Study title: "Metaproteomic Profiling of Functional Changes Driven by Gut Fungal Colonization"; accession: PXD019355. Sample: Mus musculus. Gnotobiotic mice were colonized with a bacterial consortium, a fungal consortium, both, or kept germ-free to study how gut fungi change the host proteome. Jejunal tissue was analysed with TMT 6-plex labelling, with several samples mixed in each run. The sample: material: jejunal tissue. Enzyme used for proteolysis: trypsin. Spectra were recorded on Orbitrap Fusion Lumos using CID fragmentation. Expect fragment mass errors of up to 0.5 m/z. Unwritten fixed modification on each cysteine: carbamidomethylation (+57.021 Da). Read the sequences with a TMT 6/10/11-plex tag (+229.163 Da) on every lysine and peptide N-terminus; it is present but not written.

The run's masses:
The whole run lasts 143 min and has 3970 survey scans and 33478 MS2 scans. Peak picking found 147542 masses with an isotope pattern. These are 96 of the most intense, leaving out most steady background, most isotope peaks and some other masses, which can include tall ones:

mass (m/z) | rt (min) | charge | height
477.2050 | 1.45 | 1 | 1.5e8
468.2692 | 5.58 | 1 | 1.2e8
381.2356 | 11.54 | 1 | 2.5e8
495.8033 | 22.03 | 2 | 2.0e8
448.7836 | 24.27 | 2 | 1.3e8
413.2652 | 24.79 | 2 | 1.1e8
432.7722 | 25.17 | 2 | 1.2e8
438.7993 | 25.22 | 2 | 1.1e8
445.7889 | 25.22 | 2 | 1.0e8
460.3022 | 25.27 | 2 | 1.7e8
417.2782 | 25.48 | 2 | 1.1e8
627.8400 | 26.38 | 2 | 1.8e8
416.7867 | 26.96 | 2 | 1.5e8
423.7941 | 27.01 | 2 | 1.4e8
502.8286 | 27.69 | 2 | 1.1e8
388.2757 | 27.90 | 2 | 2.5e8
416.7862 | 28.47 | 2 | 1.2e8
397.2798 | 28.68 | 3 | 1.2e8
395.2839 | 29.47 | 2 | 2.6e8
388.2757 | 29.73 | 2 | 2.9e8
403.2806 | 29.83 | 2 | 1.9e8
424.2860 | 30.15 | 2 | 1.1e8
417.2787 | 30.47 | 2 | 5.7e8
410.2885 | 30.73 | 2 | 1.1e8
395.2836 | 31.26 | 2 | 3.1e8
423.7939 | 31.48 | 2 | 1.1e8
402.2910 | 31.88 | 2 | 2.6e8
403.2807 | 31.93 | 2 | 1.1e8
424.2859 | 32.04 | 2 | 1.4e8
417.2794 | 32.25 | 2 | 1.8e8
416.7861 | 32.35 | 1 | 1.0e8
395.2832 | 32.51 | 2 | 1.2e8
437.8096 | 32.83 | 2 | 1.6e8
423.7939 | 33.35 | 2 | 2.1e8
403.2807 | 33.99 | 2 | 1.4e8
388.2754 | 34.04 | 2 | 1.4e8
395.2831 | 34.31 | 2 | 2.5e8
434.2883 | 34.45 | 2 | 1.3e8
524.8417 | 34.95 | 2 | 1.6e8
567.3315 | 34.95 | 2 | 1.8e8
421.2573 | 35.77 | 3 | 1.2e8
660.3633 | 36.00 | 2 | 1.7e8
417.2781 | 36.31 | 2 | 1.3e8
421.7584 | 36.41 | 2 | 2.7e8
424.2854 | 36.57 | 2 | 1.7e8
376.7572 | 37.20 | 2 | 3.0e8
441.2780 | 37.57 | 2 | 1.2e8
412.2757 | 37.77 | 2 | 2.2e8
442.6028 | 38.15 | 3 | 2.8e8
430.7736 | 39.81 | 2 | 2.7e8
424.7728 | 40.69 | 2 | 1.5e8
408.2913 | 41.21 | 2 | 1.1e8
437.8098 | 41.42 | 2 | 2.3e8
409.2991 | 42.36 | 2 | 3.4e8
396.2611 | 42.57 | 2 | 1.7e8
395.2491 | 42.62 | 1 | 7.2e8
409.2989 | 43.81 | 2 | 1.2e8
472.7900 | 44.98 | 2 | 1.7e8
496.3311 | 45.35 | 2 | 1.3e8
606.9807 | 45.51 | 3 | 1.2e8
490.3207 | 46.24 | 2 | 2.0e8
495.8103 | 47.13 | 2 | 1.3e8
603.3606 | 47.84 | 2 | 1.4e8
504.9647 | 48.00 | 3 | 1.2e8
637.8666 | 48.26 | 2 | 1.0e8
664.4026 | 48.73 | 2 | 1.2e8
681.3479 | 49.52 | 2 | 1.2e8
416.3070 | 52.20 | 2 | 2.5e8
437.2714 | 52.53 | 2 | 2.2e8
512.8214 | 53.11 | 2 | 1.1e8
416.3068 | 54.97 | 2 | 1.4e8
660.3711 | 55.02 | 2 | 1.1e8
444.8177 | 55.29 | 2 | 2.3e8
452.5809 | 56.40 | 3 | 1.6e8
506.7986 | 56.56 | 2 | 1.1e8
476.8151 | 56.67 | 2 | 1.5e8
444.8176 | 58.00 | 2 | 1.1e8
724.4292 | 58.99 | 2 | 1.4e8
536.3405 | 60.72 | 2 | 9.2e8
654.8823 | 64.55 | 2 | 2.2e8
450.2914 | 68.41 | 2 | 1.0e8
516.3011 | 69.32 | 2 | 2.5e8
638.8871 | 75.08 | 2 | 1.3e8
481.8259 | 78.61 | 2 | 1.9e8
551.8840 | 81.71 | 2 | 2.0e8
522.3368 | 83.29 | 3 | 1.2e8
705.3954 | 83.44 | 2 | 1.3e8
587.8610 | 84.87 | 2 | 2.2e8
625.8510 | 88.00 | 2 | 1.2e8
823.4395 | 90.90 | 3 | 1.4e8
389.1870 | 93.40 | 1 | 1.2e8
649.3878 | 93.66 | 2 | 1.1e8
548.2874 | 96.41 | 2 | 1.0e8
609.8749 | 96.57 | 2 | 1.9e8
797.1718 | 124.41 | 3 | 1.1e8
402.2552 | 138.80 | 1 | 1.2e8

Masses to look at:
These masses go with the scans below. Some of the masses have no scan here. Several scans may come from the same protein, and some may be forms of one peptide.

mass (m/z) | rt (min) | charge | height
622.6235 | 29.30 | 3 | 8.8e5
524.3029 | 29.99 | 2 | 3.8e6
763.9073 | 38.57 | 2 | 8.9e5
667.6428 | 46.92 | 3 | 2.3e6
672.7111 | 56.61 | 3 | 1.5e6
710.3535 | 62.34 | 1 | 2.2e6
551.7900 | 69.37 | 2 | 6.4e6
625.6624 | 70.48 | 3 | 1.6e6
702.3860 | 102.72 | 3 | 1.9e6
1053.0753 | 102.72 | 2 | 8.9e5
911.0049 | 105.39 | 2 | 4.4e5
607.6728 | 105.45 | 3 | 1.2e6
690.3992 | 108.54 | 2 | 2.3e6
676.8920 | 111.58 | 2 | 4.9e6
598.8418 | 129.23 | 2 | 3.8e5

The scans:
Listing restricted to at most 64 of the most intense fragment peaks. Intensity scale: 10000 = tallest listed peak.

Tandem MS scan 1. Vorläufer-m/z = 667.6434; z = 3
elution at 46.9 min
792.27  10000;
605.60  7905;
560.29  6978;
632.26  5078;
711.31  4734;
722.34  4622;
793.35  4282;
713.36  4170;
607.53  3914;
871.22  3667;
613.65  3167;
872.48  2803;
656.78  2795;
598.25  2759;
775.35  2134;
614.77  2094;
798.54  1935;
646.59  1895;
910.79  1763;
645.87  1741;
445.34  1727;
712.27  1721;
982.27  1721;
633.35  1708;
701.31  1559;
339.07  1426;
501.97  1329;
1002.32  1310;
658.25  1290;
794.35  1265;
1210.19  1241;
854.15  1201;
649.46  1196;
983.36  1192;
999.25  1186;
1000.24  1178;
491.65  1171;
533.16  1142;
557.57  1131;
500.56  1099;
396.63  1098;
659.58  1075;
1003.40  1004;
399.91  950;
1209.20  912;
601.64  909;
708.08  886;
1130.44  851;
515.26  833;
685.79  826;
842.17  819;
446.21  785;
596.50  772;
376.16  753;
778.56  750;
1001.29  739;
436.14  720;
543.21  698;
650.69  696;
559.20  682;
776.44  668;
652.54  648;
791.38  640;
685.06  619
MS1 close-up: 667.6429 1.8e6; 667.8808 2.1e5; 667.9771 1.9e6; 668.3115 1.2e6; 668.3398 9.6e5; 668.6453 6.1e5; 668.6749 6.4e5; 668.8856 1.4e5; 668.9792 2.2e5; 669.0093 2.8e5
Fragment annotation:
y4+	543.21
y6+	711.31
y7+	871.22
y7++	436.14
y8+	999.25
y8++	500.56
y10++	605.60
y13++	778.56
b3+	533.16
b4+	632.26
b5+	792.27
b7+	1002.32
b7++	501.97
b8+	1130.44
b9++	645.87
b12++	798.54
b13++	842.17
b14++	910.79
b14+++	607.53
b3-H2O+	515.26
b4+ M+1	633.35
y6+ M+1	712.27
b5+ M+1	793.35
b7+ M+1	1003.40
Call: TDSVCPLQCPAHSHY
P(correct): 99%
Protein: Mucin-2 (Fcgbp, E9Q9C6)

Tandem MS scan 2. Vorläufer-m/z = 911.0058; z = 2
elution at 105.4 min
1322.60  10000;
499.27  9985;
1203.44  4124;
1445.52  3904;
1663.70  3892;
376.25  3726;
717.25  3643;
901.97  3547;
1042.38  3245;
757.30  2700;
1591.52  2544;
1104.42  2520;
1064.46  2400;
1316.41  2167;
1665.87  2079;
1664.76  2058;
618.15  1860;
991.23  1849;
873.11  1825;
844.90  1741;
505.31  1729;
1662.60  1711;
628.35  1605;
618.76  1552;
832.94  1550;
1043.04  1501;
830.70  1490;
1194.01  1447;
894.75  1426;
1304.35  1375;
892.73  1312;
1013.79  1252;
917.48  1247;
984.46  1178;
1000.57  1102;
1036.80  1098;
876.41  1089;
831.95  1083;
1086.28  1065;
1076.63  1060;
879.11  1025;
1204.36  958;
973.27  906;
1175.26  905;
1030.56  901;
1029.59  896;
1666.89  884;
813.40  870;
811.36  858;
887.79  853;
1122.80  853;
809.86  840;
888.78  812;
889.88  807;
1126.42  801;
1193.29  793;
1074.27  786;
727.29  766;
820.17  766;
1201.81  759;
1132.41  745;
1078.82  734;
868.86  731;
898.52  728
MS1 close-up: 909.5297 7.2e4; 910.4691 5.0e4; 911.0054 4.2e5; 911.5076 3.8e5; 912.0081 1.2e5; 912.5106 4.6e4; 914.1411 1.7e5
Fragment annotation:
y1+	376.25
y2+	505.31
y3+	618.15
y4+	717.25
y6+	917.48
y7+	1064.46
y9+	1322.60
b3+	499.27
b4+	628.35
b5+	757.30
b7+	991.23
b8+	1104.42
b9+	1203.44
b10+	1316.41
b11+	1445.52
y5-NH3+	813.40
b7-H2O+	973.27
b8-H2O+	1086.28
precursor-H2O++	901.97
b9+ M+1	1204.36
Call: PGDEEFSIVLEK
P(correct): 99%
Protein: Mucin-2 (Fcgbp, E9Q9C6)

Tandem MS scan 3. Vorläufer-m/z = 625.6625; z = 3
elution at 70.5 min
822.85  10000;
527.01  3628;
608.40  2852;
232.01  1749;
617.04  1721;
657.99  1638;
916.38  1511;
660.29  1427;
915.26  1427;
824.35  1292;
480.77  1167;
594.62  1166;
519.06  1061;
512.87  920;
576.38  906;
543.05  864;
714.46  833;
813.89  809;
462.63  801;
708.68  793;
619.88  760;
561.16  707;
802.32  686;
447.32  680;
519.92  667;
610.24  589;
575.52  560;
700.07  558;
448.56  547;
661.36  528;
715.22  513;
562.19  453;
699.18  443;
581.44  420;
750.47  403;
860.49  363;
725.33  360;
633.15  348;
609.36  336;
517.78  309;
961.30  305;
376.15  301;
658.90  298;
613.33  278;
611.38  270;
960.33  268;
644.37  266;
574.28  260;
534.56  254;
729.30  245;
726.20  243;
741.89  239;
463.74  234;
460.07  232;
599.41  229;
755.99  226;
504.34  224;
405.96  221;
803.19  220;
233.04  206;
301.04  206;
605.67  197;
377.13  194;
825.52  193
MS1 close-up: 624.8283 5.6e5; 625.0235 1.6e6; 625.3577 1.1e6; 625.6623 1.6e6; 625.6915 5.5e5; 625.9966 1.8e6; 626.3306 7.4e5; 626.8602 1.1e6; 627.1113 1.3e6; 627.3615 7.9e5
Fragment annotation:
y2+	232.01
y4+	460.07
y5+	561.16
y6+	660.29
y8+	960.33
y8++	480.77
y11++	594.62
b3+	574.28
b6+	802.32
b7+	915.26
b8++	527.01
b9++	608.40
b10++	657.99
b13++	822.85
b13-NH3++ or b13-H2O++	813.89
y6+ M+1	661.36
b6+ M+1	803.19
Call: CLANGGLHYVTLDGR
P(correct): 99%
Protein: Mucin-2 (Fcgbp, E9Q9C6)

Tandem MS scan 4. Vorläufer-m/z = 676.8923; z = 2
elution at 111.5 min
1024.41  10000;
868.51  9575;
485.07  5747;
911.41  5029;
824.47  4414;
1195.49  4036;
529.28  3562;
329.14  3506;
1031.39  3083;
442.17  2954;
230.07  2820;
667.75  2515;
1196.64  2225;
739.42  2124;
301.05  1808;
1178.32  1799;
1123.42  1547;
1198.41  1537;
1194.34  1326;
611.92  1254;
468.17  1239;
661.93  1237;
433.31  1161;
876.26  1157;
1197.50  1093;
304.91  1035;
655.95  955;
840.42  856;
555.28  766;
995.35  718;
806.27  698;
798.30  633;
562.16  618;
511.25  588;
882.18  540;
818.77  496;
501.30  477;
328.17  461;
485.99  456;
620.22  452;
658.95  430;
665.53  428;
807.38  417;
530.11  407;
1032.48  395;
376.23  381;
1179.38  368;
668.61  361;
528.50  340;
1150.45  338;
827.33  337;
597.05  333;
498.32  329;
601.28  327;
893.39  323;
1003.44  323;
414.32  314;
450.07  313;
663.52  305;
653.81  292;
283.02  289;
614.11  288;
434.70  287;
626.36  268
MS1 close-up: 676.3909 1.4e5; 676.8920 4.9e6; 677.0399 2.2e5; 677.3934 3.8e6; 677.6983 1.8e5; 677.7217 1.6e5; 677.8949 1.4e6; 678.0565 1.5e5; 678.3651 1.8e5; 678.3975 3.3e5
Fragment annotation:
y3+	485.07
y4+	614.11
y6+	824.47
y7+	911.41
y8+	1024.41
b1+	329.14
b2+	442.17
b3+	529.28
b4+	626.36
b5+	739.42
b6+	868.51
b7+	1031.39
y3-NH3+	468.17
y6-H2O+	806.27
y7-H2O+	893.39
b3-H2O+	511.25
a1+	301.05
a2+	414.32
a3+	501.30
a6+	840.42
precursor-H2O++	667.75
y3+ M+1	485.99
b3+ M+1	530.11
b7+ M+1	1032.48
Call: VLSPLEYFR
P(correct): 99%
Protein: Mucin-2 (Fcgbp, E9Q9C6)

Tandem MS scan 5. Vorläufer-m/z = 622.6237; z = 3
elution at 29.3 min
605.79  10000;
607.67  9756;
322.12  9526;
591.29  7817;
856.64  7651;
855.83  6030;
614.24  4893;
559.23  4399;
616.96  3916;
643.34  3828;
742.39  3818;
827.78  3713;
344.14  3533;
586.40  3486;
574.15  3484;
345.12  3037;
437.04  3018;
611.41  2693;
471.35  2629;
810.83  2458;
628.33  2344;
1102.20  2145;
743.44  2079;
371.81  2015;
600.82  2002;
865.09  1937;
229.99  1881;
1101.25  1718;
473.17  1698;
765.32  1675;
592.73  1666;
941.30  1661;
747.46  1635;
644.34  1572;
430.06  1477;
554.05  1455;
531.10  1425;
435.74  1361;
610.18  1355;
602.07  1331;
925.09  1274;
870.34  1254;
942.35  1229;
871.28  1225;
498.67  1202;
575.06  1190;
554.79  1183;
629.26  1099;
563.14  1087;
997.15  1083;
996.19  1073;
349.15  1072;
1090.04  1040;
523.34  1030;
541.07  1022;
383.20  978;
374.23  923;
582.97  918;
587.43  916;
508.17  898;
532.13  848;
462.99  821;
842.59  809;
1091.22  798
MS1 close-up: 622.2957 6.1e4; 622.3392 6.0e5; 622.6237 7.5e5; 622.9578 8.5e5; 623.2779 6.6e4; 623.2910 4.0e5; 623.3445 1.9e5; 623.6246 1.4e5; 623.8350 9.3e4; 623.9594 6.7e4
Fragment annotation:
y4+	430.06
y5+	531.10
y6+	628.33
y7+	765.32
y7++	383.20
y9++	498.67
y10++	563.14
b3+	586.40
b4+	643.34
b5+	742.39
b6+	870.34
b7++	471.35
b12++	747.46
b13++	827.78
b14++	855.83
precursor-H2O+++	616.96
b3+ M+1	587.43
y6+ M+1	629.26
b4+ M+1	644.34
b5+ M+1	743.44
Call: IENGVQACHPTGCGH
P(correct): 99%
Protein: Mucin-2 (Fcgbp, E9Q9C6)

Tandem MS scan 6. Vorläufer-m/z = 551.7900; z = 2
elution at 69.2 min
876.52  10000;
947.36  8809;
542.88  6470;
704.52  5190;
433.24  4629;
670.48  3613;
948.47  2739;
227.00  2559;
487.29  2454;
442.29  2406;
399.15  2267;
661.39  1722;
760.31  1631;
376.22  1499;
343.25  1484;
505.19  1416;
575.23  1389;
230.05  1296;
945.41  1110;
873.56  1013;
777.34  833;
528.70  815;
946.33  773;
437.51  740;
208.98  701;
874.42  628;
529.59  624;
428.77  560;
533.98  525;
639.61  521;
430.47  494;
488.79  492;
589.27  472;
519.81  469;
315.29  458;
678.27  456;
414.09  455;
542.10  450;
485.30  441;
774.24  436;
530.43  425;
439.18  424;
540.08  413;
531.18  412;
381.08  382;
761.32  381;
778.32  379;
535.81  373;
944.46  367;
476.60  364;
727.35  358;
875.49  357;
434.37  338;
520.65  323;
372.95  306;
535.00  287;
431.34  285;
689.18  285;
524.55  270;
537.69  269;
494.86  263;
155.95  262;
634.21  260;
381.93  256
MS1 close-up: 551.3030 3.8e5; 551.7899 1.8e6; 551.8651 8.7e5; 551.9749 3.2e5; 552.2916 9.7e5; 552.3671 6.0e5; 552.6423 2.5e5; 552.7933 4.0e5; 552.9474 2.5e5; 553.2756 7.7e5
Fragment annotation:
y1+	155.95
y2+	227.00
y4+	399.15
y6+	661.39
y7+	774.24
b2+	442.29
b3+	589.27
b4+	704.52
b6+	876.52
b7+	947.36
y4-H2O+	381.08
precursor-H2O++	542.88
b7+ M+1	948.47
Call: VLFDGDAH
P(correct): 98%
Protein: Mucin-2 (Fcgbp, E9Q9C6)

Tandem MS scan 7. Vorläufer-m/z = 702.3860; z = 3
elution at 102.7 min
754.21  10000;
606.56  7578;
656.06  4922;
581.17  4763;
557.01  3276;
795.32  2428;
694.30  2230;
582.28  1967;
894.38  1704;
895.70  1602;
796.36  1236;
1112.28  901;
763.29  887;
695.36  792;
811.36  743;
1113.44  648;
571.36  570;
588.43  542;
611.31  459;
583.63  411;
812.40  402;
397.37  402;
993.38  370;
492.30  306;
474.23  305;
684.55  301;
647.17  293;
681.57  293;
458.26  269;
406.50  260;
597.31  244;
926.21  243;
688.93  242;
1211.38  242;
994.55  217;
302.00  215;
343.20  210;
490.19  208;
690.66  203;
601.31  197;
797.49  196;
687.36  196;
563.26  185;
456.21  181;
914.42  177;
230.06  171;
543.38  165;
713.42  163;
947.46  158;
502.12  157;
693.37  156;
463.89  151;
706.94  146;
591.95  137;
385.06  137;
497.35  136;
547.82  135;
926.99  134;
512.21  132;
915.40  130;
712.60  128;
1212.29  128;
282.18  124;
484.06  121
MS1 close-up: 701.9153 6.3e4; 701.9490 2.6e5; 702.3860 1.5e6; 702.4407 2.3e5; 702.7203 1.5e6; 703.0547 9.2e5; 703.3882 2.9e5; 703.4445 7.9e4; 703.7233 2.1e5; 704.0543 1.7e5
Fragment annotation:
y6+	581.17
y7+	694.30
y8+	795.32
y9+	894.38
y10+	993.38
b4+	611.31
b6+	811.36
b9+	1112.28
b9++	557.01
b10++	606.56
b11++	656.06
b13++	763.29
b10-H2O++	597.31
y6+ M+1	582.28
y8+ M+1	796.36
b6+ M+1	812.40
y10+ M+1	994.55
b9+ M+1	1113.44
Call: GPQVTVDGEVVTLPVATGH
P(correct): 99%
Protein: Mucin-2 (Fcgbp, E9Q9C6)

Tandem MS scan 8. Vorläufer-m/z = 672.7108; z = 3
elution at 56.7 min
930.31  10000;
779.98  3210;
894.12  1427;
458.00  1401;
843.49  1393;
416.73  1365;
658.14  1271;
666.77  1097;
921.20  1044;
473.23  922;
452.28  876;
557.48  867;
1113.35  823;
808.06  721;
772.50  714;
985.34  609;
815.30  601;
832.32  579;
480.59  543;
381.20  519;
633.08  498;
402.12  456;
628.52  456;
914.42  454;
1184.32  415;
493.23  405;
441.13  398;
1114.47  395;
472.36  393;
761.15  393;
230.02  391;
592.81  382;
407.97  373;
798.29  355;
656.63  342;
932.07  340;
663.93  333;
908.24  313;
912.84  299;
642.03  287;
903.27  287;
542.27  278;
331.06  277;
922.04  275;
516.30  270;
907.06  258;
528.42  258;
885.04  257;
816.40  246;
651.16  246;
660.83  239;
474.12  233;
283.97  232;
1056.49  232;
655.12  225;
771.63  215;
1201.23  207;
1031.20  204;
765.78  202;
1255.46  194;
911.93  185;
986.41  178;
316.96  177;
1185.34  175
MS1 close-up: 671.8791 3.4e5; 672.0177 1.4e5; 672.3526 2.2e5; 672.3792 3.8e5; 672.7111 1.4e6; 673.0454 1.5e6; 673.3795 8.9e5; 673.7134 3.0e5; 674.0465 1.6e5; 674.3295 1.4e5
Fragment annotation:
y3+	458.00
y4+	815.30
y5+	914.42
y6+	985.34
y7+	1056.49
y8+	1113.35
y8++	557.48
y10+	1255.46
y12++	772.50
y14++	843.49
b1+	331.06
b2+	402.12
b3+	473.23
b4+	633.08
b5+	761.15
b6+	832.32
b6++	416.73
b7+	903.27
b7++	452.28
b8++	480.59
b9+	1031.20
b9++	516.30
b12++	779.98
b14++	921.20
y4-NH3+	798.29
precursor-H2O+++	666.77
b3+ M+1	474.12
y4+ M+1	816.40
y6+ M+1	986.41
y8+ M+1	1114.47
Call: TAACQAAGAAVKPWR
P(correct): 99%
Protein: Mucin-2 (Fcgbp, E9Q9C6)

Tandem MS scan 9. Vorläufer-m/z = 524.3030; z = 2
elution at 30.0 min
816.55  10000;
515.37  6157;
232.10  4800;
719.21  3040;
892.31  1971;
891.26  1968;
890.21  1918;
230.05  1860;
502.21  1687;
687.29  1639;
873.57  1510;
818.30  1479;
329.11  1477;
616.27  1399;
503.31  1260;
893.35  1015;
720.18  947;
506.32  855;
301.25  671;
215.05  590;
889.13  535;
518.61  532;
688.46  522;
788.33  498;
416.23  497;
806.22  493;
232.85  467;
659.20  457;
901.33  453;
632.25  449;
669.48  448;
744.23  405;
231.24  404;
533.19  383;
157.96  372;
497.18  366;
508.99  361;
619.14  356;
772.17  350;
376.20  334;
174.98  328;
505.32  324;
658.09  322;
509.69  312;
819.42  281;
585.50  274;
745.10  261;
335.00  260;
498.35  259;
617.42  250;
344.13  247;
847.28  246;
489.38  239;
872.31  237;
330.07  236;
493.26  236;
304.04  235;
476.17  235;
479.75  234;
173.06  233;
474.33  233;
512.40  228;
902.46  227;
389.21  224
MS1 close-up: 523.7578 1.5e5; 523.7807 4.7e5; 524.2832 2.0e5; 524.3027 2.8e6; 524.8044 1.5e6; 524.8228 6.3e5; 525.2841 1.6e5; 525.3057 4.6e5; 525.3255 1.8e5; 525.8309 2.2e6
Fragment annotation:
y1+	174.98
y2+	232.10
y5+	533.19
y6+	632.25
y7+	719.21
b1+	329.11
b2+	416.23
b4+	616.27
b5+	687.29
b6+	816.55
b7+	873.57
y2-NH3+	215.05
y3-NH3+	344.13
b3-H2O+	497.18
b5-H2O+	669.48
a1+	301.25
b4+ M+1	617.42
b5+ M+1	688.46
y7+ M+1	720.18
Call: VSVTAEGR
P(correct): 99%
Protein: Mucin-2 (Fcgbp, E9Q9C6)

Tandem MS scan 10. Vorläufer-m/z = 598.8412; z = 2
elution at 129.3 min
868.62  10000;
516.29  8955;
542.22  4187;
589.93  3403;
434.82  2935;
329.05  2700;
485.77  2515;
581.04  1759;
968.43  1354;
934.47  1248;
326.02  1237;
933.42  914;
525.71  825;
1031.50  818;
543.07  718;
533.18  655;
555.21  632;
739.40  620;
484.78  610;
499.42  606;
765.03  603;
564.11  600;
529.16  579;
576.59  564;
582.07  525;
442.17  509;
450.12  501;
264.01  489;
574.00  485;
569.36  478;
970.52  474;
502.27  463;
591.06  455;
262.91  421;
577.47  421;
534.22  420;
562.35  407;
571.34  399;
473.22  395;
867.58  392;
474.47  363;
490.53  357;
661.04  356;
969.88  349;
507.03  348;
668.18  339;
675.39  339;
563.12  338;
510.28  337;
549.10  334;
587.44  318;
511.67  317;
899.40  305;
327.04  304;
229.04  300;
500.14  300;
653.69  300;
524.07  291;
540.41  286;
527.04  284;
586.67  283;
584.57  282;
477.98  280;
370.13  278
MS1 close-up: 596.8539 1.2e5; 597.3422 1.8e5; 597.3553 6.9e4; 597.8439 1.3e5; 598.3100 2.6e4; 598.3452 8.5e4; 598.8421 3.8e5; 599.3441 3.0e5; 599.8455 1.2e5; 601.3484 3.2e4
Compared with scan 4, the neutral mass is about 156.10 Da lighter. Shared peaks include that scan's b2+, b3+, b5+ and b7+. Shifted by that mass: that scan's y6+ to 668.18 (y5+ here).
Fragment annotation:
y4+	571.34
y5+	668.18
b2+	442.17
b3+	529.16
b5+	739.40
b7+	1031.50
y2+ or b1+	329.05
b6+ or y7+	868.62
precursor-H2O++	589.93
Call: VLSPLEYF
P(correct): 99%
Protein: Mucin-2 (Fcgbp, E9Q9C6)

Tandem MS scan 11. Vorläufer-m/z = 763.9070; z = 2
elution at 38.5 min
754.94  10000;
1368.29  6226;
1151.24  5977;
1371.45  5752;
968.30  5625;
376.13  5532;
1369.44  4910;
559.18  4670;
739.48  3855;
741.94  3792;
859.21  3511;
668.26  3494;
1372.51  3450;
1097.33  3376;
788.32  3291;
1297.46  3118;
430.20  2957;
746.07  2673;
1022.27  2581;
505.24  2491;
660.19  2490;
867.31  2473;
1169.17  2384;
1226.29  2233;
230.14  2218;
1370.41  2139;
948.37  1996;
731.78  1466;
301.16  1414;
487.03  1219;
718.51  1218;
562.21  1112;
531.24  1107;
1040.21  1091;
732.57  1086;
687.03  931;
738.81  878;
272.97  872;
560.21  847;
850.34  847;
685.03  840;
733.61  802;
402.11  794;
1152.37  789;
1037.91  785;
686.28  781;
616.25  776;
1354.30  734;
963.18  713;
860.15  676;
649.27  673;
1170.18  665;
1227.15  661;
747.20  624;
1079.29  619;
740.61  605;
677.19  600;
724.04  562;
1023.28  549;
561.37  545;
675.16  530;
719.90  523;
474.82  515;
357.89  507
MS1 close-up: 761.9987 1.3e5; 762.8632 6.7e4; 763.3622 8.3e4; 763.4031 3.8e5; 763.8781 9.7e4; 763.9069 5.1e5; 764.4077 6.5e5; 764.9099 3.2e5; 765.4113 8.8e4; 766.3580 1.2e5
Fragment annotation:
y1+	376.13
y2+	505.24
y3+	668.26
y4+	739.48
y5+	867.31
y6+	968.30
y7+	1097.33
y8+	1226.29
b1+	301.16
b2+	430.20
b3+	559.18
b4+	660.19
b5+	788.32
b6+	859.21
b7+	1022.27
b8+	1151.24
y2-H2O+	487.03
y5-NH3+	850.34
y7-H2O+	1079.29
a1+	272.97
a2+	402.11
a3+	531.24
precursor-H2O++	754.94
b3+ M+1	560.21
y4+ M+1	740.61
b6+ M+1	860.15
b7+ M+1	1023.28
b8+ M+1	1152.37
y8+ M+1	1227.15
Call: AEETQAYEK
P(correct): 99%
Protein: Mucin-2 (Fcgbp, E9Q9C6)

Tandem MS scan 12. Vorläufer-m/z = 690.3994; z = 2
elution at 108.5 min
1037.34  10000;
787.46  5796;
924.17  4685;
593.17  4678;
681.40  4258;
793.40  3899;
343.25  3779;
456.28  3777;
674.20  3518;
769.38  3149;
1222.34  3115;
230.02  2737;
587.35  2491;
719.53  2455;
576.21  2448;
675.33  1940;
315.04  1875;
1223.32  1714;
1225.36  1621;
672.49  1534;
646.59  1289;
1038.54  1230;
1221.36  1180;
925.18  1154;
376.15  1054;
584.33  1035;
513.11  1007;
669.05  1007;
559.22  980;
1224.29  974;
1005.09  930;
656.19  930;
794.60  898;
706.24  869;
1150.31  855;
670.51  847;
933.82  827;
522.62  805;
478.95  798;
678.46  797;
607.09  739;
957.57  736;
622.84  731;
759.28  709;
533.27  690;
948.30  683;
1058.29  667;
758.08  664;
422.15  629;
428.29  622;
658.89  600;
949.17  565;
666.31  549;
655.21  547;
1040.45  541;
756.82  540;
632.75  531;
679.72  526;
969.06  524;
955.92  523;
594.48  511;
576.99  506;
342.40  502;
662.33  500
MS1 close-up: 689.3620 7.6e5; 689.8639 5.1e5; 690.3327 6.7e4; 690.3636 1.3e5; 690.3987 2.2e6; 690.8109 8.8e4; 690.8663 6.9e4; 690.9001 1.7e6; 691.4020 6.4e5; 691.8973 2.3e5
Fragment annotation:
y5+	593.17
y6+	706.24
y7+	793.40
y9+	1037.34
b1+	343.25
b2+	456.28
b3+	587.35
b4+	674.20
b5+	787.46
y5-NH3+	576.21
b5-H2O+	769.38
b8-H2O+	1040.45
a2+	428.29
a3+	559.22
precursor-H2O++	681.40
b4+ M+1	675.33
Call: ILMSIPSSFR
P(correct): 99%
Protein: Mucin-2 (Fcgbp, E9Q9C6)

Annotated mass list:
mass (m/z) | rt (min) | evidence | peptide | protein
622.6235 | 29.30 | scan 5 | IENGVQACHPTGCGH | Fcgbp
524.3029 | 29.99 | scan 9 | VSVTAEGR | Fcgbp
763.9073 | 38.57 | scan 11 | AEETQAYEK | Fcgbp
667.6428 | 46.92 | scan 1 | TDSVCPLQCPAHSHY | Fcgbp
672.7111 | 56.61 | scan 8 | TAACQAAGAAVKPWR | Fcgbp
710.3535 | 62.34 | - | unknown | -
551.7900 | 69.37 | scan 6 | VLFDGDAH | Fcgbp
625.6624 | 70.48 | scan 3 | CLANGGLHYVTLDGR | Fcgbp
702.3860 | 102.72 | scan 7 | GPQVTVDGEVVTLPVATGH | Fcgbp
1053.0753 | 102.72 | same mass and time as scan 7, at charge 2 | GPQVTVDGEVVTLPVATGH | Fcgbp
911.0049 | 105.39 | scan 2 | PGDEEFSIVLEK | Fcgbp
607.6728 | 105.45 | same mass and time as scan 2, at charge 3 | PGDEEFSIVLEK | Fcgbp
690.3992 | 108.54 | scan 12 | ILMSIPSSFR | Fcgbp
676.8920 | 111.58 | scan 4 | VLSPLEYFR | Fcgbp
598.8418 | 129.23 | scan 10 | VLSPLEYF | Fcgbp

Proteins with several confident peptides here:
- Scans 1, 2, 3, 4, 5, 6, 7, 8, 9, 10, 11 and 12: 12 peptides of Mucin-2 (Fcgbp, E9Q9C6). These scans cover residues 2019-2048, 2068-2079, 2102-2128, 2140-2157, 2216-2224, 2244-2252 and 2276-2305 of its 2583 residues.